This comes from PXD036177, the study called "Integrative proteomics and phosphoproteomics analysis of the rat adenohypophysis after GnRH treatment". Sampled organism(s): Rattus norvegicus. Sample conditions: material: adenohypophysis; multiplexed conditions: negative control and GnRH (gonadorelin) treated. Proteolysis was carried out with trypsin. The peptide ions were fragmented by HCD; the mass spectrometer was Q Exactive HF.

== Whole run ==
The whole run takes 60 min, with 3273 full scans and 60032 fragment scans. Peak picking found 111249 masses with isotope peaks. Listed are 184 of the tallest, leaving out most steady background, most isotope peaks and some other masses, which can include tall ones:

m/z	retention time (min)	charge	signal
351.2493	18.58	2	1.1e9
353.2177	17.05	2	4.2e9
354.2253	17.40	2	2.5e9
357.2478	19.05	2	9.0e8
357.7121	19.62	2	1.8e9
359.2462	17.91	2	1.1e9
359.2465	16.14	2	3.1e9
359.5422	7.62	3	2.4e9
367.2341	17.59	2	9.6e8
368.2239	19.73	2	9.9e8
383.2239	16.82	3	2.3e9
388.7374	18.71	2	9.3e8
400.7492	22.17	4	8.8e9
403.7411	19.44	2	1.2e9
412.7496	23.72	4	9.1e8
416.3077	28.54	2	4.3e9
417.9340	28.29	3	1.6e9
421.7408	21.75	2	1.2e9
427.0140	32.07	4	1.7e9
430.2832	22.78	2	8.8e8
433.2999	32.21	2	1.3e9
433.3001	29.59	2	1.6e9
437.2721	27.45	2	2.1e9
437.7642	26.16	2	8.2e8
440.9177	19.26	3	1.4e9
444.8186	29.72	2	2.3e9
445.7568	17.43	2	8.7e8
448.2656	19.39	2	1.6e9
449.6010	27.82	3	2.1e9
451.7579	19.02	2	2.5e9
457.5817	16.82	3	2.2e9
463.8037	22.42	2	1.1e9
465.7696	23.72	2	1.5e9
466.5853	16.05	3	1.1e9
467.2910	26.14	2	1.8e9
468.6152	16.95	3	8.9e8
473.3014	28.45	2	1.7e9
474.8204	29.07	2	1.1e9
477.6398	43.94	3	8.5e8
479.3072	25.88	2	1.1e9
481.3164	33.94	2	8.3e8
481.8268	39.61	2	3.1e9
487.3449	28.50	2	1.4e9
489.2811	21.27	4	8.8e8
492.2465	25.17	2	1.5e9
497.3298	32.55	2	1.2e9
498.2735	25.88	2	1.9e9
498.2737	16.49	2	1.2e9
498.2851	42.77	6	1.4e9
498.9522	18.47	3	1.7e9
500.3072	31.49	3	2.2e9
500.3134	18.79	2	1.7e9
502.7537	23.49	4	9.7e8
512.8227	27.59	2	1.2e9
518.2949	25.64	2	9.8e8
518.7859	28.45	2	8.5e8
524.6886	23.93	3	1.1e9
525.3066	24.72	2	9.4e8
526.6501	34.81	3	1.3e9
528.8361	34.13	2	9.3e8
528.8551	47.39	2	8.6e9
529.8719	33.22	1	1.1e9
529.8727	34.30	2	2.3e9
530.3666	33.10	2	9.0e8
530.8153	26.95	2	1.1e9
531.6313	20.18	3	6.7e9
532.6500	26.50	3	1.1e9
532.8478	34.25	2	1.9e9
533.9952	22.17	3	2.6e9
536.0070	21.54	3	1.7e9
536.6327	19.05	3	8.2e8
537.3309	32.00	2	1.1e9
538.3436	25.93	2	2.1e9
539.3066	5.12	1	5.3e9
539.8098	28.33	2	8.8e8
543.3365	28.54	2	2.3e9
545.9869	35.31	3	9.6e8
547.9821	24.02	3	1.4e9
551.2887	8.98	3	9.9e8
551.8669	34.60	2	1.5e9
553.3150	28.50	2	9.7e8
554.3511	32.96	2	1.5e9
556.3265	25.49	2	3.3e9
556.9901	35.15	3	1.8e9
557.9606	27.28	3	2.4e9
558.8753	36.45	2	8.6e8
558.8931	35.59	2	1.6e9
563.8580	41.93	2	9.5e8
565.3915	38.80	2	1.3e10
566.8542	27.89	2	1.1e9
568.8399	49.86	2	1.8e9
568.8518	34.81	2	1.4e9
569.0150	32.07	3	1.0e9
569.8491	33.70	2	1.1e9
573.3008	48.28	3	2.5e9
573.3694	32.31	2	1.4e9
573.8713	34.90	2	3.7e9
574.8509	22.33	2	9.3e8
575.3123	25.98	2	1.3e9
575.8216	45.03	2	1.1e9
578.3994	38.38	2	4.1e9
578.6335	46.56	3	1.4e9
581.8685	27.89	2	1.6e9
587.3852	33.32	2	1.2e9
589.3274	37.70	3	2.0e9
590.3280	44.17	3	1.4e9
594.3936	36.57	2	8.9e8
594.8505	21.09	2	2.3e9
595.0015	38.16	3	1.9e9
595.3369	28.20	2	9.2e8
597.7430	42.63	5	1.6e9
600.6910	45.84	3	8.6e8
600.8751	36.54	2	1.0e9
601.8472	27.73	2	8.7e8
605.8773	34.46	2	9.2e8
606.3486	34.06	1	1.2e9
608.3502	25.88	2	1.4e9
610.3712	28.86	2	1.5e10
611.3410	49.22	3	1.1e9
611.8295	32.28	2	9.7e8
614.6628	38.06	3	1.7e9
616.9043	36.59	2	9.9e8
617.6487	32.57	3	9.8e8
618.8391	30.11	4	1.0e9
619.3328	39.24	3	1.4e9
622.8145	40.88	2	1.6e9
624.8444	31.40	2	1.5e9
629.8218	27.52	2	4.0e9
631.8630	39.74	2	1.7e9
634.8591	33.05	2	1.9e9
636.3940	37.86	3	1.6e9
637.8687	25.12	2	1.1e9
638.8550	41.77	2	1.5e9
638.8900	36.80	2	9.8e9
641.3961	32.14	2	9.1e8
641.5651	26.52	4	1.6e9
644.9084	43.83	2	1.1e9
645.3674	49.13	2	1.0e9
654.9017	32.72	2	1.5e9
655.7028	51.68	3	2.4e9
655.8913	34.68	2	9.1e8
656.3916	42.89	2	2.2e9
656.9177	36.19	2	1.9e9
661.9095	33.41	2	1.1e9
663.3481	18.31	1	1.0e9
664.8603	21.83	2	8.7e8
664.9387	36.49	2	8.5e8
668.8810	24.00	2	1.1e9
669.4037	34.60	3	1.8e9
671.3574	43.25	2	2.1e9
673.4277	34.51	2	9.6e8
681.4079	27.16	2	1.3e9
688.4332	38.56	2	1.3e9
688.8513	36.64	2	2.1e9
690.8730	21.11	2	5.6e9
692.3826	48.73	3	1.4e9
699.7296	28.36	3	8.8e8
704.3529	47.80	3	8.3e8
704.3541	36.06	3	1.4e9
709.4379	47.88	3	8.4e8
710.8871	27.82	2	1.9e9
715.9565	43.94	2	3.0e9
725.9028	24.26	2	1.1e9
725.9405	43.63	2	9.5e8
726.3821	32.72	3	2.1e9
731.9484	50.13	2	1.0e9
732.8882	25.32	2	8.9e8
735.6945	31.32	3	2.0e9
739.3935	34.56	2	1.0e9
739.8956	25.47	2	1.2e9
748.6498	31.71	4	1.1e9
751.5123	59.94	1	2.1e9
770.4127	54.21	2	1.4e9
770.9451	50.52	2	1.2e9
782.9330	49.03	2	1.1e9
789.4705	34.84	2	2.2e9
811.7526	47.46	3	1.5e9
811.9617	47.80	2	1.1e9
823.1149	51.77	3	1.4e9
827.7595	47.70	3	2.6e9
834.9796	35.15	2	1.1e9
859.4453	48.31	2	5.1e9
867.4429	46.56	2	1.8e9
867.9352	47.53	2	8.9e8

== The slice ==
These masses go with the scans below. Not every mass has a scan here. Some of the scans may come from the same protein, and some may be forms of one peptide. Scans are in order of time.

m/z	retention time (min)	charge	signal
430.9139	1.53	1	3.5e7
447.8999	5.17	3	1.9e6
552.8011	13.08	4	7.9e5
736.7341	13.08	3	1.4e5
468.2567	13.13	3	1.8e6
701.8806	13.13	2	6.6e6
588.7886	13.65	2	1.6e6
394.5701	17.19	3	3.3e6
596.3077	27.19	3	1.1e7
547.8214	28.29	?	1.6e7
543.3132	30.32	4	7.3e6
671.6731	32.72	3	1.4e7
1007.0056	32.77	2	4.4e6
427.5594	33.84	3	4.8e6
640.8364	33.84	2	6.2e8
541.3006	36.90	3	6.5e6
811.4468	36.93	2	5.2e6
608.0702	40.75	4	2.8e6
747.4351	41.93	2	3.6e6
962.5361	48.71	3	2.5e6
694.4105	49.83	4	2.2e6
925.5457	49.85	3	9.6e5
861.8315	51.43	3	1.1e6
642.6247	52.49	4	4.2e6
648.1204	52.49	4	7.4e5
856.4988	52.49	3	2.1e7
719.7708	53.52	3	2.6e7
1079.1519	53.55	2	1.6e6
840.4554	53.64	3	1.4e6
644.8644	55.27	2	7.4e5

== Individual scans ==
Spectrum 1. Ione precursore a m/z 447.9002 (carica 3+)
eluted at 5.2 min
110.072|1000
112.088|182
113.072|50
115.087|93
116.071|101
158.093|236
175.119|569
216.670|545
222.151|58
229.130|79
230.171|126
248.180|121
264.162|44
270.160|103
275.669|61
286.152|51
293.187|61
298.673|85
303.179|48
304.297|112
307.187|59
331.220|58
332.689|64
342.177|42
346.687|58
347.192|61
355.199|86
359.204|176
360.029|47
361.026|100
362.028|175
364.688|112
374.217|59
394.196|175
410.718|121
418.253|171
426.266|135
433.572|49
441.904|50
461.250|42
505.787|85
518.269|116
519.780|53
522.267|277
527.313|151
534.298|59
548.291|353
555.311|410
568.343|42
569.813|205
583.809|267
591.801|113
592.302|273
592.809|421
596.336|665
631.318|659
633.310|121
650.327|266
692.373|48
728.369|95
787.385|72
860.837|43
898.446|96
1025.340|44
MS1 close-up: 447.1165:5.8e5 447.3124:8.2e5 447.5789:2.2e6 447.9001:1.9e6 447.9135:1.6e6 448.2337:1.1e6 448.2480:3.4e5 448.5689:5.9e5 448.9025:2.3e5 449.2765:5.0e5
Fragment assignments: 110.072 imm. H, 112.088 imm. R-NH3, 158.093 y1-NH3, 175.119 y1, 230.171 whole tag, 331.220 b1, 342.177 y3-NH3, 346.687 b4^2+, 359.204 y3, 394.196 y6^2+, 410.718 b5^2+, 418.253 b2, 522.267 y4, 527.313 a3, 555.311 b3, 650.327 y5, 692.373 b4, 787.385 y6
Top hit: [TMT6plex]-TSHHQYPSR
Confidence: 0.99

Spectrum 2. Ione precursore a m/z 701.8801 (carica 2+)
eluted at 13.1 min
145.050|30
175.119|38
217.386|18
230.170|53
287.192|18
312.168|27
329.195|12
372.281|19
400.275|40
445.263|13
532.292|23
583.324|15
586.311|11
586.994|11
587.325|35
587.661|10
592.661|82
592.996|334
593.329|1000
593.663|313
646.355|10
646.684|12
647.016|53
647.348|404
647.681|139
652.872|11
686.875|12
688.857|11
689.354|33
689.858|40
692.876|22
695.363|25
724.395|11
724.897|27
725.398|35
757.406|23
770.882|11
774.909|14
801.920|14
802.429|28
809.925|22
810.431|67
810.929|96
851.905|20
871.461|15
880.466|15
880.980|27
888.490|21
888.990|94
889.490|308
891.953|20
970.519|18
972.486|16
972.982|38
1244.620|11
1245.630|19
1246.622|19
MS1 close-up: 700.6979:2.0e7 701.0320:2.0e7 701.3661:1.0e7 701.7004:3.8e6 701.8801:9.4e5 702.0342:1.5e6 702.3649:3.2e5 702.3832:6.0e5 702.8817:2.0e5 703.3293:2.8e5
Fragment assignments: 175.119 y1, 230.170 whole tag, 445.263 b3, 532.292 b4, 646.355 y6, 692.876 prec-H2O^2+, 757.406 b6, 871.461 y8
Top hit: [TMT6plex]-SGASPQPSVSTR
Confidence: 0.90

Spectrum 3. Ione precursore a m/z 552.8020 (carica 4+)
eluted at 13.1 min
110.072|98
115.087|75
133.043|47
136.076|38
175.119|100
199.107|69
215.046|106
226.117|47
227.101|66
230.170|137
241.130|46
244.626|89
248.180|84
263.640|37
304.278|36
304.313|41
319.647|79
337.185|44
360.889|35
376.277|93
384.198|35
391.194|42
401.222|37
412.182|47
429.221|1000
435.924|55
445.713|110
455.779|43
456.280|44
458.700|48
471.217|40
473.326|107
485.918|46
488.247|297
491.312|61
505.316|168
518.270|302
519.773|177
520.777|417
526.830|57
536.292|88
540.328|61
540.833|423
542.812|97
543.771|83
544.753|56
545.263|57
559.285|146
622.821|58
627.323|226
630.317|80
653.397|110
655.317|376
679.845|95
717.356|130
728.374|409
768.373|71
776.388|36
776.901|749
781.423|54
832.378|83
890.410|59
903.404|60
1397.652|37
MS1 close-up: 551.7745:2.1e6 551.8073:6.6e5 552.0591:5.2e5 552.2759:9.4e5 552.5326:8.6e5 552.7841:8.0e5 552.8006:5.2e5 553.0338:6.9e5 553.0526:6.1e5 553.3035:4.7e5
Fragment assignments: 110.072 imm. H, 175.119 y1, 230.170 whole tag, 244.626 y4^2+, 360.889 b6^3+, 391.194 y3, 412.182 internal PQAD, 435.924 b8^3+, 455.779 b4^2+, 456.280 b4^2+ 13C, 471.217 y4-NH3, 488.247 y4, 505.316 b5^2+, 540.833 b6^2+, 559.285 y5, 630.317 y6, 653.397 b8^2+, 717.356 y7, 781.423 b11-NH3^2+, 832.378 y8, 903.404 y9
Top hit: [TMT6plex]-K[TMT6plex]EHGVAPQADSAAPSER
Confidence: 0.99

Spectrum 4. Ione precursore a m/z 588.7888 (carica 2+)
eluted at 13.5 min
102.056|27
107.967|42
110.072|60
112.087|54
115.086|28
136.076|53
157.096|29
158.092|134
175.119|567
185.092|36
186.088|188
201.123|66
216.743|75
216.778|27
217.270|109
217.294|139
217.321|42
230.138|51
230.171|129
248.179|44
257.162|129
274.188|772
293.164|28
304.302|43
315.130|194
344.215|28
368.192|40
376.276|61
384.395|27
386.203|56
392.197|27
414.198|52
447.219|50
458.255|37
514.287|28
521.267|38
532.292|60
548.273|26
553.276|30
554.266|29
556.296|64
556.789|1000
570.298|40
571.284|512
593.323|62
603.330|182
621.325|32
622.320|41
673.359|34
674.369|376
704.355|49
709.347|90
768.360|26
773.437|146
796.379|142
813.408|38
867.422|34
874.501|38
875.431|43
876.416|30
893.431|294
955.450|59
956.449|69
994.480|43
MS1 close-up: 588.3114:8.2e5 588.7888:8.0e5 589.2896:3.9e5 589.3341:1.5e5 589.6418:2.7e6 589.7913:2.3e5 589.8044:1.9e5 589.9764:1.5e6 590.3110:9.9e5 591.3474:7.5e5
Fragment assignments: 112.087 imm. R-NH3, 136.076 imm. Y, 158.092 y1-NH3, 175.119 y1, 230.171 whole tag, 344.215 b1, 392.197 y3-NH3, 458.255 b2, 556.789 prec-CH4SO^2+, 593.323 a3, 621.325 b3, 704.355 b4-CH4SO, 768.360 b4, 867.422 b5-CH4SO
Top hit: [TMT6plex]-NNYM[Oxidation]YAR
Confidence: 0.90

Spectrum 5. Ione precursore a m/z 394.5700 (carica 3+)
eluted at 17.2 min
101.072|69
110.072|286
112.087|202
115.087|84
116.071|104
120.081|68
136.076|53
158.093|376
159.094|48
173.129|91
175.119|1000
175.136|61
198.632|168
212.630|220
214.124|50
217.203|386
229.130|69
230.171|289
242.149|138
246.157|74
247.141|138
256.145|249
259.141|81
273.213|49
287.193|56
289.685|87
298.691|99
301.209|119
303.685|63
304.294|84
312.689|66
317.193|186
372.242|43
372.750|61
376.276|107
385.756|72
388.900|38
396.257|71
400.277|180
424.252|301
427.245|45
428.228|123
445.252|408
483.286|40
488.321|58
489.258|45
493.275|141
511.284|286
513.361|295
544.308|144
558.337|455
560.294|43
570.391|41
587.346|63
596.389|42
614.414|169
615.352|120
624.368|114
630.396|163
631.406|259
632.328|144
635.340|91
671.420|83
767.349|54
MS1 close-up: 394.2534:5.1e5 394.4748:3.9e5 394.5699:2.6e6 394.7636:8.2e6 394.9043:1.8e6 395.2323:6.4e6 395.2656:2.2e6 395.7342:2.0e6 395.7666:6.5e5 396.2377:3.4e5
Fragment assignments: 101.072 imm. Q, 110.072 imm. H, 112.087 imm. R-NH3, 158.093 y1-NH3, 175.119 y1, 212.630 b2^2+, 229.130 y2-NH3, 230.171 whole tag, 242.149 internal LQ, 246.157 y2, 247.141 b3-H2O^2+, 256.145 b3^2+, 287.193 b1, 303.685 b4-H2O^2+, 312.689 b4^2+, 317.193 y3, 388.900 prec-NH3^3+, 396.257 a2, 424.252 b2, 427.245 y4-H2O, 428.228 y4-NH3, 445.252 y4, 483.286 a3, 493.275 b3-H2O, 511.284 b3, 558.337 y5, 624.368 b4, 671.420 y6
Top hit: [TMT6plex]-GHSLLQAAR
Confidence: 0.99

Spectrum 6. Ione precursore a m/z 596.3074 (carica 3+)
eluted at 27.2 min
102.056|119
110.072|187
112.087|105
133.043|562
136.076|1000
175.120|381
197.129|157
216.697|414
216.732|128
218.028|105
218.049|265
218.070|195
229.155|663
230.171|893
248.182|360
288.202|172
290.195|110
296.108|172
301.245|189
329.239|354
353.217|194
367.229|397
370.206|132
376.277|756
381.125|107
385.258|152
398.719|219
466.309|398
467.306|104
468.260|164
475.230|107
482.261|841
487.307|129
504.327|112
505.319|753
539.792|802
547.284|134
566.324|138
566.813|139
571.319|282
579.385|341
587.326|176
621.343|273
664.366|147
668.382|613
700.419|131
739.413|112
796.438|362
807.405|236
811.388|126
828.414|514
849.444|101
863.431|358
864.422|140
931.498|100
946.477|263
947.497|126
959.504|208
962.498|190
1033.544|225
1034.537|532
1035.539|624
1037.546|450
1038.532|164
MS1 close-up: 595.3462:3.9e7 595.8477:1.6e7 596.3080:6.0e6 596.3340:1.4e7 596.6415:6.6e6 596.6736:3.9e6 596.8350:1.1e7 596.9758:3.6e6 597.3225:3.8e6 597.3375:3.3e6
Fragment assignments: 102.056 imm. E, 110.072 imm. H, 133.043 imm. C(cam), 136.076 imm. Y, 230.171 whole tag, 290.195 b3^2+, 367.229 b1, 370.206 b4^2+, 376.277 y1, 381.125 internal C[Carbamidomethyl]GY, 398.719 b5^2+, 487.307 y2-H2O, 505.319 y2, 579.385 b3, 668.382 y3, 739.413 b4, 796.438 b5, 811.388 y4-NH3, 828.414 y4, 931.498 a6, 959.504 b6
Top hit: [TMT6plex]-HVLC[Carbamidomethyl]GYC[Carbamidomethyl]YEK[TMT6plex]
Confidence: 0.99

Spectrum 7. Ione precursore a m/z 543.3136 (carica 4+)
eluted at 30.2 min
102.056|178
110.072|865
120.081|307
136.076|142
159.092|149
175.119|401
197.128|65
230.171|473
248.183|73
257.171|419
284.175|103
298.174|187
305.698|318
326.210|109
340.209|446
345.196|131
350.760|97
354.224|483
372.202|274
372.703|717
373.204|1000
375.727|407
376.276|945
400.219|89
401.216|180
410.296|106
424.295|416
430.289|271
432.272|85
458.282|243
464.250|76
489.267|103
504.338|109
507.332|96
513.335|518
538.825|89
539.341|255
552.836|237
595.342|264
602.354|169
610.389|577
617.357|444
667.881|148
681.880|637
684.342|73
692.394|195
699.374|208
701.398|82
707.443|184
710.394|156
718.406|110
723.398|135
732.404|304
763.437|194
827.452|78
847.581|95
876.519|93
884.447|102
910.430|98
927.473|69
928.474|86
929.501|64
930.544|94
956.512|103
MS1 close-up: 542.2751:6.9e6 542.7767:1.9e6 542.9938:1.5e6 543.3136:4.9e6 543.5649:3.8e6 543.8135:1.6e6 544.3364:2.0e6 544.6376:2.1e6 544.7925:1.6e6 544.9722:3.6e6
Fragment assignments: 102.056 imm. E, 110.072 imm. H, 120.081 imm. F, 230.171 whole tag, 257.171 y2^2+, 305.698 y3^2+, 350.760 b2^2+, 354.224 y4^2+, 376.276 y1, 424.295 b3^2+, 513.335 y2, 552.836 b5^2+, 610.389 y3, 617.357 b6^2+, 681.880 b7^2+, 707.443 y4, 723.398 b8-H2O^2+, 732.404 b8^2+, 847.581 b3
Top hit: [TMT6plex]-K[TMT6plex]LFPC[Carbamidomethyl]EETPPHK[TMT6plex]
Confidence: 0.99

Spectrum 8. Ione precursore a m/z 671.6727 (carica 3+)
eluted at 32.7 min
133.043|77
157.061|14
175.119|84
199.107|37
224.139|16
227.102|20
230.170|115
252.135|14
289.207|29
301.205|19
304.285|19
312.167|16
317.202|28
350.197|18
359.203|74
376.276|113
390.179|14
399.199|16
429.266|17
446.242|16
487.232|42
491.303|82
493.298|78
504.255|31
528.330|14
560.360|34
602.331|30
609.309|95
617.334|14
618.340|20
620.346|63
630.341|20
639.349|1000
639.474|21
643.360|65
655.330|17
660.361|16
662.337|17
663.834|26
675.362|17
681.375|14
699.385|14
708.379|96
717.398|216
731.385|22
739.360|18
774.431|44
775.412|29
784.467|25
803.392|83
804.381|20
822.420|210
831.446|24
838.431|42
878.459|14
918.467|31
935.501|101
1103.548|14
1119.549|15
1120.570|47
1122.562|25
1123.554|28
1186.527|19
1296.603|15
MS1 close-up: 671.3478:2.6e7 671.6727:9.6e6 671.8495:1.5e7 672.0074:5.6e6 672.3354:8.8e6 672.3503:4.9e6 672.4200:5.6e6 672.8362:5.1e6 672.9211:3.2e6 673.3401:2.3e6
Fragment assignments: 133.043 imm. C(cam), 230.170 whole tag, 350.197 y4-H2O^2+, 359.203 y4^2+, 376.276 y1, 446.242 b2, 487.232 internal VNLC[Carbamidomethyl], 491.303 y2, 602.331 y3-H2O, 609.309 b3, 620.346 y3, 699.385 y4-H2O, 708.379 b4, 717.398 y4, 822.420 b5, 831.446 y5, 918.467 y6, 935.501 b6, 1296.603 b9
Top hit: [TMT6plex]-ESYVNLC[Carbamidomethyl]SNPEDK[TMT6plex]
Confidence: 0.98

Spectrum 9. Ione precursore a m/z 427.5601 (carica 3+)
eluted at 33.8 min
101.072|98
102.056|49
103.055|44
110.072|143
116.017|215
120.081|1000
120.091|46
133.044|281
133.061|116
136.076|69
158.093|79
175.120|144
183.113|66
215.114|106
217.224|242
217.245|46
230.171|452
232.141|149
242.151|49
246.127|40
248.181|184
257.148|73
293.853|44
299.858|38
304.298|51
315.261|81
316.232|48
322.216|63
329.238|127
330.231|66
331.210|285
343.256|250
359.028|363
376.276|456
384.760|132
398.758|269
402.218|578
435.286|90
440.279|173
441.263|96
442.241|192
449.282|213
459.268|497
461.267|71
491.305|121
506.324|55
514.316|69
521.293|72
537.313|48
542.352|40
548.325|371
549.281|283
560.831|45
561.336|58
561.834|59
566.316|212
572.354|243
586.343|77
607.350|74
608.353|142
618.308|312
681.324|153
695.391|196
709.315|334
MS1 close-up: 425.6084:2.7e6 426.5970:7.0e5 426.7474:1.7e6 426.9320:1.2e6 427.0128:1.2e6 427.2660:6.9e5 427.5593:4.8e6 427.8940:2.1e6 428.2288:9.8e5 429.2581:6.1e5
Fragment assignments: 101.072 imm. Q, 120.081 imm. F, 133.044 imm. C(cam), 158.093 y1-NH3, 175.120 y1, 215.114 y2-NH3, 230.171 whole tag, 232.141 y2, 331.210 y3, 402.218 b2, 442.241 y4-NH3, 459.268 y4, 521.293 a3, 549.281 b3, 572.354 y5, 681.324 a4, 709.315 b4
Top hit: [TMT6plex]-GDFC[Carbamidomethyl]IQVGR
Confidence: 0.99

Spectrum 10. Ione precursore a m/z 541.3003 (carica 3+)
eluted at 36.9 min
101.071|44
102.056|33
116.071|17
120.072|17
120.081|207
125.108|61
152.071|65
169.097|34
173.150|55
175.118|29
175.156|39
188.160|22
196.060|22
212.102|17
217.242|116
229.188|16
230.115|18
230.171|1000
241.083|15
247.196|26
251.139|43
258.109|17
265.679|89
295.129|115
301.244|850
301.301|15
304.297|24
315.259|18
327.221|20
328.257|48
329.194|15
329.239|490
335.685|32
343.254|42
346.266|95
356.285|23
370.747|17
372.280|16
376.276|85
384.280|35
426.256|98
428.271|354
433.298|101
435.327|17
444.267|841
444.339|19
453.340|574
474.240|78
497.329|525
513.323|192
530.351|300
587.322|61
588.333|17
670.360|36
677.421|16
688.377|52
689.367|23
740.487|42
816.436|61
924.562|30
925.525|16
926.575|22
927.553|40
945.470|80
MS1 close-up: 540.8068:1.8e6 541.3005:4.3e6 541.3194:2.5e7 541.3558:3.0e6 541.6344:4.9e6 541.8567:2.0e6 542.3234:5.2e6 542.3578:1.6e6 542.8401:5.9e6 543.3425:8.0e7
Fragment assignments: 101.071 imm. Q, 102.056 imm. E, 120.081 imm. F, 230.171 whole tag, 265.679 y3^2+, 376.276 y1, 433.298 y2, 474.240 b2, 513.323 y3-NH3, 530.351 y3, 587.322 b3, 670.360 b4-H2O, 677.421 y4, 688.377 b4, 816.436 b5, 945.470 b6
Top hit: [TMT6plex]-EDITQEFPGK[TMT6plex]
Confidence: 0.99

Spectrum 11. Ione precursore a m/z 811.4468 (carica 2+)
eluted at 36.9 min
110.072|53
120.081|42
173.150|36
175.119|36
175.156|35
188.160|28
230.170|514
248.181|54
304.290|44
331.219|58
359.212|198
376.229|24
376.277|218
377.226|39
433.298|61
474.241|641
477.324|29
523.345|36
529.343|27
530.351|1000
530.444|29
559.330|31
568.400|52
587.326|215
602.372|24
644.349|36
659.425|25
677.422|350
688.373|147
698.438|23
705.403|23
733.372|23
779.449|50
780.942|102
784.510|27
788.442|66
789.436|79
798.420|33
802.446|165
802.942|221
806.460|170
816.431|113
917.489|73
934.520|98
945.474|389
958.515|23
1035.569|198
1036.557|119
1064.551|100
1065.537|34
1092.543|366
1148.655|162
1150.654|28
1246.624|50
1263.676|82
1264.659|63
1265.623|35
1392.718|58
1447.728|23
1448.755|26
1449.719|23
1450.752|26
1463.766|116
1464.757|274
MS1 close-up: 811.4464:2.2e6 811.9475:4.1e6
The same neutral mass as scan 10, at another charge and at about the same time. Shared peaks include scan 10's b3, b4, b5, b6, y1, y2, y3 and y4.
Fragment assignments: 120.081 imm. F, 230.170 whole tag, 331.219 a1, 359.212 b1, 376.277 y1, 433.298 y2, 474.241 b2, 530.351 y3, 559.330 a3, 587.326 b3, 677.422 y4, 688.373 b4, 788.442 a5, 789.436 y5-NH3, 798.420 b5-H2O, 802.446 prec-H2O^2+, 802.942 prec-H2O^2+ 13C, 806.460 y5, 816.431 b5, 917.489 y6-NH3, 934.520 y6, 945.474 b6, 1035.569 y7, 1064.551 a7, 1092.543 b7, 1148.655 y8, 1246.624 b9, 1263.676 y9
Top hit: [TMT6plex]-EDITQEFPGK[TMT6plex]
Confidence: 0.99

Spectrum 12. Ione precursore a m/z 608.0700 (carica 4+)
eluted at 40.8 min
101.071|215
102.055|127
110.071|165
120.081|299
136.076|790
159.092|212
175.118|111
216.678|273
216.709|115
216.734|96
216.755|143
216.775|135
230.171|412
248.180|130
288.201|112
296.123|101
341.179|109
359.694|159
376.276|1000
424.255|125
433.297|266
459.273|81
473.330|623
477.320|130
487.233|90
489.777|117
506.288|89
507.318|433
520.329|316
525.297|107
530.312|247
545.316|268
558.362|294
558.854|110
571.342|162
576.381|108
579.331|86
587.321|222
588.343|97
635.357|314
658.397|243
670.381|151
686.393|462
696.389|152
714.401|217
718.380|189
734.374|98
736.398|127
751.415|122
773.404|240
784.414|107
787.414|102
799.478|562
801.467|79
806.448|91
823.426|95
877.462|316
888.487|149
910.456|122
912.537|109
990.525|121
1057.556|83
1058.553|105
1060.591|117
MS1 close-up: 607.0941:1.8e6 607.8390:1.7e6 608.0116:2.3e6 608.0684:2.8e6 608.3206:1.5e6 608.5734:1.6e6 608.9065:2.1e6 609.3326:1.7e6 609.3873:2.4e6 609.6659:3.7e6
Fragment assignments: 101.071 imm. Q, 136.076 imm. Y, 230.171 whole tag, 376.276 y1, 459.273 b2, 507.318 y2, 530.312 b3, 670.381 y3, 696.389 b5-H2O, 714.401 b5, 784.414 y4, 877.462 b6
Top hit: [TMT6plex]-TQAPSYLQQN[Deamidated]GVQNYMK[TMT6plex]
Confidence: 0.75

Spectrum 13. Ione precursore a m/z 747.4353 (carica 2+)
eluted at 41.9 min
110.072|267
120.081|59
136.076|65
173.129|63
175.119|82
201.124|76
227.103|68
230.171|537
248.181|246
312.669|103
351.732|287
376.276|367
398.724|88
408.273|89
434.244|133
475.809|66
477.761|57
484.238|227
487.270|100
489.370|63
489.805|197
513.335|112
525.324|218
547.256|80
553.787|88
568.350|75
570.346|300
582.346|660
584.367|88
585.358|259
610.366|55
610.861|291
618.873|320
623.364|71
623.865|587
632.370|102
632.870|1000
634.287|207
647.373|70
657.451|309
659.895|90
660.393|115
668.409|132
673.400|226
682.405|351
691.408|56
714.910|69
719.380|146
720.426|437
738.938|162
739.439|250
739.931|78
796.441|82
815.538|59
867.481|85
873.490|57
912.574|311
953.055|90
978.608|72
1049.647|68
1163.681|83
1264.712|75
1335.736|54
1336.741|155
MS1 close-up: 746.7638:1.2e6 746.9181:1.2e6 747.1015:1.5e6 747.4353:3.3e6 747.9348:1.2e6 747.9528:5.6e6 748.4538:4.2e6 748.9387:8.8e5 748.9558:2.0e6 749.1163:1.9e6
Fragment assignments: -
Top hit: none found

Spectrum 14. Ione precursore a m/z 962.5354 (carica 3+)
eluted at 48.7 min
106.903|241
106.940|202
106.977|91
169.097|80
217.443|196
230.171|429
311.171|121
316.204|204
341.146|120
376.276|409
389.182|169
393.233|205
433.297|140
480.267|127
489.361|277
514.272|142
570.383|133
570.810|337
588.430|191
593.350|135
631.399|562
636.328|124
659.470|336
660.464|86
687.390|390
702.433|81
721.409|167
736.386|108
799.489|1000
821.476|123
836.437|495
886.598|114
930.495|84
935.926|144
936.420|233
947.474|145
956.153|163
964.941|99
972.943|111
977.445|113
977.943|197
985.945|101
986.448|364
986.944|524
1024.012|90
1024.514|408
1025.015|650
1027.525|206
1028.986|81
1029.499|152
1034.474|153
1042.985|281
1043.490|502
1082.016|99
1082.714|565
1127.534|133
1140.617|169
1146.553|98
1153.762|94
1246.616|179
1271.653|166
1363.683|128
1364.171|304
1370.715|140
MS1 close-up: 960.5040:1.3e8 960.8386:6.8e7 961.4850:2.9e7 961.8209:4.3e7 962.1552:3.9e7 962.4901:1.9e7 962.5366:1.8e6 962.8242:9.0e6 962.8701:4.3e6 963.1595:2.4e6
Fragment assignments: 230.171 whole tag, 311.171 internal PVN, 341.146 internal PQD, 376.276 y1, 489.361 y2, 514.272 b7^2+, 570.810 b8^2+, 588.430 y3, 636.328 b9^2+, 659.470 y4, 687.390 b4, 736.386 b11^2+, 886.598 y6, 1027.525 b7, 1082.714 y8, 1140.617 b8, 1153.762 y9, 1271.653 b9, 1370.715 b10
Top hit: [Acetyl]-ASEK[TMT6plex]PQDLMVTC[Carbamidomethyl]TAPVNIAVIK[TMT6plex]
Confidence: 0.99

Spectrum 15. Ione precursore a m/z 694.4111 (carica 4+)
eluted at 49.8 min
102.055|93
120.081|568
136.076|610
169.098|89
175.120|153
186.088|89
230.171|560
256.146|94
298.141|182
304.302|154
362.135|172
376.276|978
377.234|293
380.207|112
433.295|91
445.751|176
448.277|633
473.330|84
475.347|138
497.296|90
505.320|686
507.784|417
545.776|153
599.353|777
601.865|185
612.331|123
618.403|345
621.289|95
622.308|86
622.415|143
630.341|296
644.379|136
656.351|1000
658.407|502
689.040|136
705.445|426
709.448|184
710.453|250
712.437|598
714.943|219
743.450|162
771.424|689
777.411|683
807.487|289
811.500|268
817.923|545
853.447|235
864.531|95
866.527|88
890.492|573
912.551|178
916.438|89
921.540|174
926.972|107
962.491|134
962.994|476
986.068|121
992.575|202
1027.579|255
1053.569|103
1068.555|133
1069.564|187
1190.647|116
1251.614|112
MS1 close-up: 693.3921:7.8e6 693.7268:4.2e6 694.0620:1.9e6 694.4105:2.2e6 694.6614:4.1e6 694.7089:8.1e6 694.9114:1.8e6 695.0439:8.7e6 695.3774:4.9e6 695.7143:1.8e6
Fragment assignments: 102.055 imm. E, 230.171 whole tag, 376.276 y1, 505.320 y2, 601.865 b7^2+, 618.403 y3, 658.407 b8^2+, 705.445 y4, 714.943 b9^2+, 743.450 b10^2+, 807.487 b11^2+, 912.551 b13-H2O^2+, 921.540 b13^2+, 986.068 b14^2+
Top hit: [TMT6plex]-SK[TMT6plex]TELQGLIGQLDEVSLEK[TMT6plex]
Confidence: 0.99

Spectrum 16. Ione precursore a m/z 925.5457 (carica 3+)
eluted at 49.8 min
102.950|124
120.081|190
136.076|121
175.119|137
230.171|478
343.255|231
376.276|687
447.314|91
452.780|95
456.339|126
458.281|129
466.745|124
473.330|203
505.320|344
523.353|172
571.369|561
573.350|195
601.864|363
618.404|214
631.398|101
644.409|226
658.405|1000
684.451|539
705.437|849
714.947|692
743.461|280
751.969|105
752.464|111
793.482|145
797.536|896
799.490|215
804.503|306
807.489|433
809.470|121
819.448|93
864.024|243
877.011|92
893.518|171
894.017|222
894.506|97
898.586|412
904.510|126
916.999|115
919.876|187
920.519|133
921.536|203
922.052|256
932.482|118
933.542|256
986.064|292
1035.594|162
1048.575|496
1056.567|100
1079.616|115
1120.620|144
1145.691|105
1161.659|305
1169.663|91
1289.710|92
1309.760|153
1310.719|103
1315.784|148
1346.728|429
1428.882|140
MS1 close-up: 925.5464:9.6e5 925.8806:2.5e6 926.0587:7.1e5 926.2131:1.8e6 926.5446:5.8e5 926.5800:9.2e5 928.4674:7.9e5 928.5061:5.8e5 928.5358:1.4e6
Same neutral mass as scan 15, at another charge and at about the same time. Recurring here: that scan's b10^2+, b11^2+, b13^2+, b14^2+, y1, y2, y3 and y4.
Fragment assignments: 230.171 whole tag, 376.276 y1, 452.780 b4^2+, 505.320 y2, 573.350 b6^2+, 601.864 b7^2+, 618.404 y3, 658.405 b8^2+, 705.437 y4, 714.947 b9^2+, 743.461 b10^2+, 804.503 y5, 807.489 b11^2+, 864.024 b12^2+, 919.876 prec-NH3^3+, 921.536 b13^2+, 933.542 y6, 986.064 b14^2+, 1035.594 b15^2+, 1048.575 y7, 1145.691 b6, 1161.659 y8, 1289.710 y9, 1315.784 b8, 1346.728 y10, 1428.882 b9
Top hit: [TMT6plex]-SK[TMT6plex]TELQGLIGQLDEVSLEK[TMT6plex]
Confidence: 0.99

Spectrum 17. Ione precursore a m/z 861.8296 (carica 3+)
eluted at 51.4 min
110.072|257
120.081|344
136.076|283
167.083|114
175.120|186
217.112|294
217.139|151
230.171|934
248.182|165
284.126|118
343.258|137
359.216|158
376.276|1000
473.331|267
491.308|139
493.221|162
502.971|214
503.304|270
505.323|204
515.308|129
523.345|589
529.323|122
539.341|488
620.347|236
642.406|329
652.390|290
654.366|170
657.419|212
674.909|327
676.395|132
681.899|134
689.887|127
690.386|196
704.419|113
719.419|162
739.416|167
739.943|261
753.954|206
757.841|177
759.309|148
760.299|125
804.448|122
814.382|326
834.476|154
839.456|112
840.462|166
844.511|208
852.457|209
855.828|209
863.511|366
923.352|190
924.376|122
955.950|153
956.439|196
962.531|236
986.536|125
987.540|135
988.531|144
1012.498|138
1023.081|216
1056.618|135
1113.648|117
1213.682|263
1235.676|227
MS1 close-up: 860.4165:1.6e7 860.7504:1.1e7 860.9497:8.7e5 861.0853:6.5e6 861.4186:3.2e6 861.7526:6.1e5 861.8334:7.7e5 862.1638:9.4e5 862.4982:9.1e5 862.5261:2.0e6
Fragment assignments: 120.081 imm. F, 136.076 imm. Y, 230.171 whole tag, 359.216 b1, 376.276 y1, 529.323 b3, 539.341 y2, 642.406 b4, 654.366 y3, 674.909 b7^2+, 852.457 b10^2+, 855.828 prec-H2O^3+, 863.511 y5-NH3, 962.531 y11-H2O^2+, 1023.081 b13^2+, 1235.676 y8
Top hit: [TMT6plex]-EIGLW[Oxidation]FK[TMT6plex]PEELIDYK[TMT6plex]
Confidence: 0.75

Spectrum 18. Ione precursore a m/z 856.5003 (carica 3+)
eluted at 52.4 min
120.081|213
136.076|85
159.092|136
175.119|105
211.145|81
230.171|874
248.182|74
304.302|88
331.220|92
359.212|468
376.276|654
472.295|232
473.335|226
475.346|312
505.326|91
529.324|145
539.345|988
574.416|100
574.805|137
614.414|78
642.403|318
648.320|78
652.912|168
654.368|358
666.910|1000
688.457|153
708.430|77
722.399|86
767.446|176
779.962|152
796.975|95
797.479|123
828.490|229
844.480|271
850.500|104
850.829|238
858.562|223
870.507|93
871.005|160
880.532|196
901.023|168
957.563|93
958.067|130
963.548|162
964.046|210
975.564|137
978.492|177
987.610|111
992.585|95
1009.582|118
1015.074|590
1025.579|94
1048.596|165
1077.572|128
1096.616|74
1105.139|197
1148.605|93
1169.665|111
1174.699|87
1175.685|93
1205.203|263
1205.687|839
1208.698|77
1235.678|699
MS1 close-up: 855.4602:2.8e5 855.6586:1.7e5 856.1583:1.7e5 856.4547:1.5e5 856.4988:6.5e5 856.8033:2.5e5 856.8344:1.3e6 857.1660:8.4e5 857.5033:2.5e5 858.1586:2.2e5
Fragment assignments: 120.081 imm. F, 136.076 imm. Y, 159.092 imm. W, 230.171 whole tag, 331.220 a1, 359.212 b1, 376.276 y1, 472.295 b2, 529.324 b3, 539.345 y2, 614.414 a4, 642.403 b4, 654.368 y3, 666.910 b7^2+, 767.446 y4, 779.962 b9^2+, 796.975 y9^2+, 797.479 y9^2+ 13C, 828.490 b5, 844.480 b10^2+, 850.500 prec-H2O^3+, 850.829 prec-NH3^3+, 870.507 y10^2+, 871.005 y10^2+ 13C, 880.532 y5, 901.023 b11^2+, 957.563 b12^2+, 958.067 b12^2+ 13C, 963.548 y11^2+, 964.046 y11^2+ 13C, 975.564 b6, 1009.582 y6, 1015.074 b13^2+, 1048.596 y13^2+, 1096.616 b14^2+, 1105.139 y14^2+, 1235.678 y8
Top hit: [TMT6plex]-EIGLWFK[TMT6plex]PEELIDYK[TMT6plex]
Confidence: 0.99

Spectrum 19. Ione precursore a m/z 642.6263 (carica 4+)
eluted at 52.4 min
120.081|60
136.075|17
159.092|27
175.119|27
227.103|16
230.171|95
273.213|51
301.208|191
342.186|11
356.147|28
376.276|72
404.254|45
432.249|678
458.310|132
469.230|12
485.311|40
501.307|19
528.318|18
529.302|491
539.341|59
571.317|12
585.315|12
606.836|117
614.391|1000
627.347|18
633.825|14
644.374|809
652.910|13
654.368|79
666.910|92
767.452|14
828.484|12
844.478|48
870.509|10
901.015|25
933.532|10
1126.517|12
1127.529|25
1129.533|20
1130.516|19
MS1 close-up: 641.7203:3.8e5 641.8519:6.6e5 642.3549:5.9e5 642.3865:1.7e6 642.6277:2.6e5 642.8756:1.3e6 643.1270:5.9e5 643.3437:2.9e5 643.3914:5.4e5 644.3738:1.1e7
The same neutral mass as scan 18, in a different charge state and at about the same time. Recurring here: scan 18's b7^2+, b10^2+, b11^2+, y1, y2, y3, y4 and y10^2+.
Fragment assignments: 120.081 imm. F, 136.075 imm. Y, 159.092 imm. W, 230.171 whole tag, 356.147 internal PEE, 376.276 y1, 469.230 internal PEEL, 539.341 y2, 654.368 y3, 666.910 b7^2+, 767.452 y4, 828.484 b5, 844.478 b10^2+, 870.509 y10^2+, 901.015 b11^2+
Top hit: [TMT6plex]-EIGLWFK[TMT6plex]PEELIDYK[TMT6plex]
Confidence: 0.99

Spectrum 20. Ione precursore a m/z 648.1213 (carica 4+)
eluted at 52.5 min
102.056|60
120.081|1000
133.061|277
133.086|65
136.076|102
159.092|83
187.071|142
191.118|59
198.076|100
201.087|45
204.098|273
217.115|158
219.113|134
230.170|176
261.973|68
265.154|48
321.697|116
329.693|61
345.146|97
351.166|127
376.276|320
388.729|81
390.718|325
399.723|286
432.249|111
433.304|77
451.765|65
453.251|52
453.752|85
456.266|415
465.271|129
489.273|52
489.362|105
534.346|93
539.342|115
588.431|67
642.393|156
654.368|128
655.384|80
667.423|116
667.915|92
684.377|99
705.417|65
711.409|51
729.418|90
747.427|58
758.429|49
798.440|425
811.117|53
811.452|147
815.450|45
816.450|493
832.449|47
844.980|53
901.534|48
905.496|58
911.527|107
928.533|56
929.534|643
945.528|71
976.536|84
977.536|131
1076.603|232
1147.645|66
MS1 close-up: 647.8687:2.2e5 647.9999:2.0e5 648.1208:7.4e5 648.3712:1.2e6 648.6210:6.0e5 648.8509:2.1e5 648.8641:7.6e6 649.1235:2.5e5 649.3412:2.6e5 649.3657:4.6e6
Fragment assignments: 102.056 imm. E, 120.081 imm. F, 136.076 imm. Y, 159.092 imm. W, 230.170 whole tag, 376.276 y1, 432.249 y5-NH3^2+, 539.342 y2, 642.393 b4, 654.368 y3
Top hit: [TMT6plex]-EIGLWFK[TMT6plex]PEELIDYK[TMT6plex] with a sodium ion in place of a proton (+21.982 Da); the site is not settled
Confidence: 0.25

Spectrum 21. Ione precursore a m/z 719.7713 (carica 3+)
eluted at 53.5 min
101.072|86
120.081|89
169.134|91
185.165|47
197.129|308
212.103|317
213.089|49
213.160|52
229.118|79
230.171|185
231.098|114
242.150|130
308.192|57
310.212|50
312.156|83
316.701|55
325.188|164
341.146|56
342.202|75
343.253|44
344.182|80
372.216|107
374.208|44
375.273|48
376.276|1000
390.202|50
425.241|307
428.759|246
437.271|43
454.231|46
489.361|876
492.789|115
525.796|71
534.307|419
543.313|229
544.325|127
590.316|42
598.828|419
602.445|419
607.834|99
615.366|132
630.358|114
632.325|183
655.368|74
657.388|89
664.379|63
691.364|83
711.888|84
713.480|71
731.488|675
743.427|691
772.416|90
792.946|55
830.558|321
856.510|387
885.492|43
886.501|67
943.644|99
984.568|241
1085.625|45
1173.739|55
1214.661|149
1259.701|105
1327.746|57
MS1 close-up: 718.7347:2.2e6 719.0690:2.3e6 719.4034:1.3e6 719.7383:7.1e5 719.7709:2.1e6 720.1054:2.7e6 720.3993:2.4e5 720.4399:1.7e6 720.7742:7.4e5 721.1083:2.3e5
Fragment assignments: 101.072 imm. Q, 185.165 internal LV-CO, 213.089 internal TE-H2O, 213.160 internal LV, 229.118 internal VE, 230.171 whole tag, 231.098 internal TE, 242.150 internal QL, 342.202 internal ELV, 343.253 b1, 344.182 internal TEL, 376.276 y1, 489.361 y2, 544.325 b3, 602.445 y3, 615.366 b4, 713.480 y4-H2O, 731.488 y4, 743.427 b5, 830.558 y5, 856.510 b6, 943.644 y6, 984.568 b7, 1085.625 b8, 1173.739 y8, 1214.661 b9, 1327.746 b10
Top hit: [TMT6plex]-ISNAQLQTELVEILK[TMT6plex]
Confidence: 0.99

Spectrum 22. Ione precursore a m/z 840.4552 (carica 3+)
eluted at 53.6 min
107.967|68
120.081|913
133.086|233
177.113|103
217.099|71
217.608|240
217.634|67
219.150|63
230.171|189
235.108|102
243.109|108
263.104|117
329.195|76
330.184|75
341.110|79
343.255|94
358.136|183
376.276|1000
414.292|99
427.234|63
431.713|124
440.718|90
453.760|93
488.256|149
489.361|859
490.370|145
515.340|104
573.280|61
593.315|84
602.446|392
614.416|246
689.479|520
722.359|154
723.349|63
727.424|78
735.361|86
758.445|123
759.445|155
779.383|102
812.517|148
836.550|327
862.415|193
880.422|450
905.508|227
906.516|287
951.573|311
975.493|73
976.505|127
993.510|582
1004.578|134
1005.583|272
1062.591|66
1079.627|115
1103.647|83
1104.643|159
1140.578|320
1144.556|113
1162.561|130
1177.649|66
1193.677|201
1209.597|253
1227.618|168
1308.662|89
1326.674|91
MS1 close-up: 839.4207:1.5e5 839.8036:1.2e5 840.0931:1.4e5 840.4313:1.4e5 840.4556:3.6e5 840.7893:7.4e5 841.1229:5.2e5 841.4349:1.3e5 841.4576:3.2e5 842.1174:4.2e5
Fragment assignments: 120.081 imm. F, 217.099 internal FS-H2O, 230.171 whole tag, 235.108 internal FS, 243.109 internal NQ, 263.104 internal DF, 358.136 internal NQD, 376.276 y1, 489.361 y2, 593.315 b3, 602.446 y3, 689.479 y4, 722.359 b4, 779.383 b5, 836.550 y5, 862.415 b6-H2O, 880.422 b6, 951.573 y6, 975.493 b7-H2O, 993.510 b7, 1079.627 y7, 1140.578 b8, 1193.677 y8, 1209.597 b9-H2O, 1227.618 b9, 1308.662 b10-H2O, 1326.674 b10
Top hit: [TMT6plex]-DFTEGTLFSVNQDFSLIK[TMT6plex]
Confidence: 0.99

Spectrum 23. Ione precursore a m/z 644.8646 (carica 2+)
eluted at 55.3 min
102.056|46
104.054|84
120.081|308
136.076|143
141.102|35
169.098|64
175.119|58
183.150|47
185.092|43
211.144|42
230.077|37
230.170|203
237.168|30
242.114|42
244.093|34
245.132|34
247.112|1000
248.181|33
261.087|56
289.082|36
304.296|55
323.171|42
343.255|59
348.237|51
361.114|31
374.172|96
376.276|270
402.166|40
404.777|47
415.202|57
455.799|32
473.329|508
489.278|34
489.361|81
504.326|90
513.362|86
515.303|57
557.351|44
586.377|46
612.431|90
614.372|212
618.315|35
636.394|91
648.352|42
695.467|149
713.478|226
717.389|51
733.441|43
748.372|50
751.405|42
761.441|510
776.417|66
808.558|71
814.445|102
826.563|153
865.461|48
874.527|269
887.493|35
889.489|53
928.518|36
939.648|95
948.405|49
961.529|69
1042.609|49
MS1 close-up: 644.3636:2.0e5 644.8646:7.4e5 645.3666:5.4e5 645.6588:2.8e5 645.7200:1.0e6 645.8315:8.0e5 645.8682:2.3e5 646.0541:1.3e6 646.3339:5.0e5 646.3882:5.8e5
Fragment assignments: 104.054 imm. M, 120.081 imm. F, 230.170 whole tag, 247.112 y2, 415.202 y4, 515.303 b3, 586.377 a4, 614.372 b4, 733.441 a5, 761.441 b5, 874.527 b6, 1042.609 b8
Top hit: [TMT6plex]-DLGVFIPAPM
Confidence: 0.95

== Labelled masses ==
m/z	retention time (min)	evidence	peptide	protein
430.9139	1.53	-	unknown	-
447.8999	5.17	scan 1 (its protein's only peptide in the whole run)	[TMT6plex]-TSHHQYPSR	Aig1 (rests on one peptide)
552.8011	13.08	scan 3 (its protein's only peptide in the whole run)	[TMT6plex]-K[TMT6plex]EHGVAPQADSAAPSER	Dnajc2 (rests on one peptide)
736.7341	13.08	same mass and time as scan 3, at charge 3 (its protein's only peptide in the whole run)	[TMT6plex]-K[TMT6plex]EHGVAPQADSAAPSER	Dnajc2 (rests on one peptide)
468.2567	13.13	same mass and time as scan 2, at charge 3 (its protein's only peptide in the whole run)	[TMT6plex]-SGASPQPSVSTR	C5h1orf122 (rests on one peptide)
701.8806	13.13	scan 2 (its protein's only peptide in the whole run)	[TMT6plex]-SGASPQPSVSTR	C5h1orf122 (rests on one peptide)
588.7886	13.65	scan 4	[TMT6plex]-NNYM[Oxidation]YAR	Nptxr
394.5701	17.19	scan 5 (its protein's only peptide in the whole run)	[TMT6plex]-GHSLLQAAR	Tnks (rests on one peptide)
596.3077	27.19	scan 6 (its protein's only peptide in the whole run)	[TMT6plex]-HVLC[Carbamidomethyl]GYC[Carbamidomethyl]YEK[TMT6plex]	Mrpl32 (rests on one peptide)
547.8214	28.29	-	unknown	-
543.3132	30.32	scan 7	[TMT6plex]-K[TMT6plex]LFPC[Carbamidomethyl]EETPPHK[TMT6plex]	Bag5
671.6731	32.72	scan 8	[TMT6plex]-ESYVNLC[Carbamidomethyl]SNPEDK[TMT6plex]	Cul5
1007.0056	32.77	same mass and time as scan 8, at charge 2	[TMT6plex]-ESYVNLC[Carbamidomethyl]SNPEDK[TMT6plex]	Cul5
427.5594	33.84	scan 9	[TMT6plex]-GDFC[Carbamidomethyl]IQVGR	Nme2 (or a close relative)
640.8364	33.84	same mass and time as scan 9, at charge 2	[TMT6plex]-GDFC[Carbamidomethyl]IQVGR	Nme2 (or a close relative)
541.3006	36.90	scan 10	[TMT6plex]-EDITQEFPGK[TMT6plex]	Eif4g2
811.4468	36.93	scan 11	[TMT6plex]-EDITQEFPGK[TMT6plex]	Eif4g2
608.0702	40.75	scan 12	[TMT6plex]-TQAPSYLQQN[Deamidated]GVQNYMK[TMT6plex] (uncertain)	Cul5, if the peptide is right
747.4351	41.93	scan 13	unknown	-
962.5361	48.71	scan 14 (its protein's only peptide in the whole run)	[Acetyl]-ASEK[TMT6plex]PQDLMVTC[Carbamidomethyl]TAPVNIAVIK[TMT6plex]	Mvd (rests on one peptide)
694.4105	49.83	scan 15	[TMT6plex]-SK[TMT6plex]TELQGLIGQLDEVSLEK[TMT6plex]	Bag5
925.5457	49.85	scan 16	[TMT6plex]-SK[TMT6plex]TELQGLIGQLDEVSLEK[TMT6plex]	Bag5
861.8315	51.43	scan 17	[TMT6plex]-EIGLW[Oxidation]FK[TMT6plex]PEELIDYK[TMT6plex] (uncertain)	Nme2, if the peptide is right
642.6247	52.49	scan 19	[TMT6plex]-EIGLWFK[TMT6plex]PEELIDYK[TMT6plex]	Nme2
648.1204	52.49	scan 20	[TMT6plex]-EIGLWFK[TMT6plex]PEELIDYK[TMT6plex] and a sodium ion in place of a proton (+21.982 Da), position not fixed by the fragments (only a guess)	Nme2, if the peptide is right
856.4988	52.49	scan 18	[TMT6plex]-EIGLWFK[TMT6plex]PEELIDYK[TMT6plex]	Nme2
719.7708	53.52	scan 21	[TMT6plex]-ISNAQLQTELVEILK[TMT6plex]	Cul5
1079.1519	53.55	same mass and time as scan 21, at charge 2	[TMT6plex]-ISNAQLQTELVEILK[TMT6plex]	Cul5
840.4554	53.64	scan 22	[TMT6plex]-DFTEGTLFSVNQDFSLIK[TMT6plex]	Cul5
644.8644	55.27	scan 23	[TMT6plex]-DLGVFIPAPM	Eif4g2

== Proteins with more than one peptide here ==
- Scans 7, 15 and 16: 2 peptides of BAG family molecular chaperone regulator 5 (Bag5, Q5QJC9). These scans cover residues 306-324 and 356-367 of its 447 residues.
- Scans 8, 21 and 22: 3 peptides of Cullin-5 (Cul5, Q9JJ31). These scans cover residues 182-194, 659-676 and 729-743 of its 780 residues. Scan 12 may belong here too.
- Scans 9, 18 and 19: 2 peptides of Nucleoside diphosphate kinase B (Nme2, P19804). These scans cover residues 106-114 and 129-143 of its 152 residues. 1 of the peptides could also come from a close relative. Scans 17 and 20 may belong here too.
- Scans 10, 11 and 23: 2 peptides of Eukaryotic translation initiation factor 4 gamma 2 (Eif4g2, A0ABZ3NNC4). These scans cover residues 333-342 and 870-879 of its 906 residues.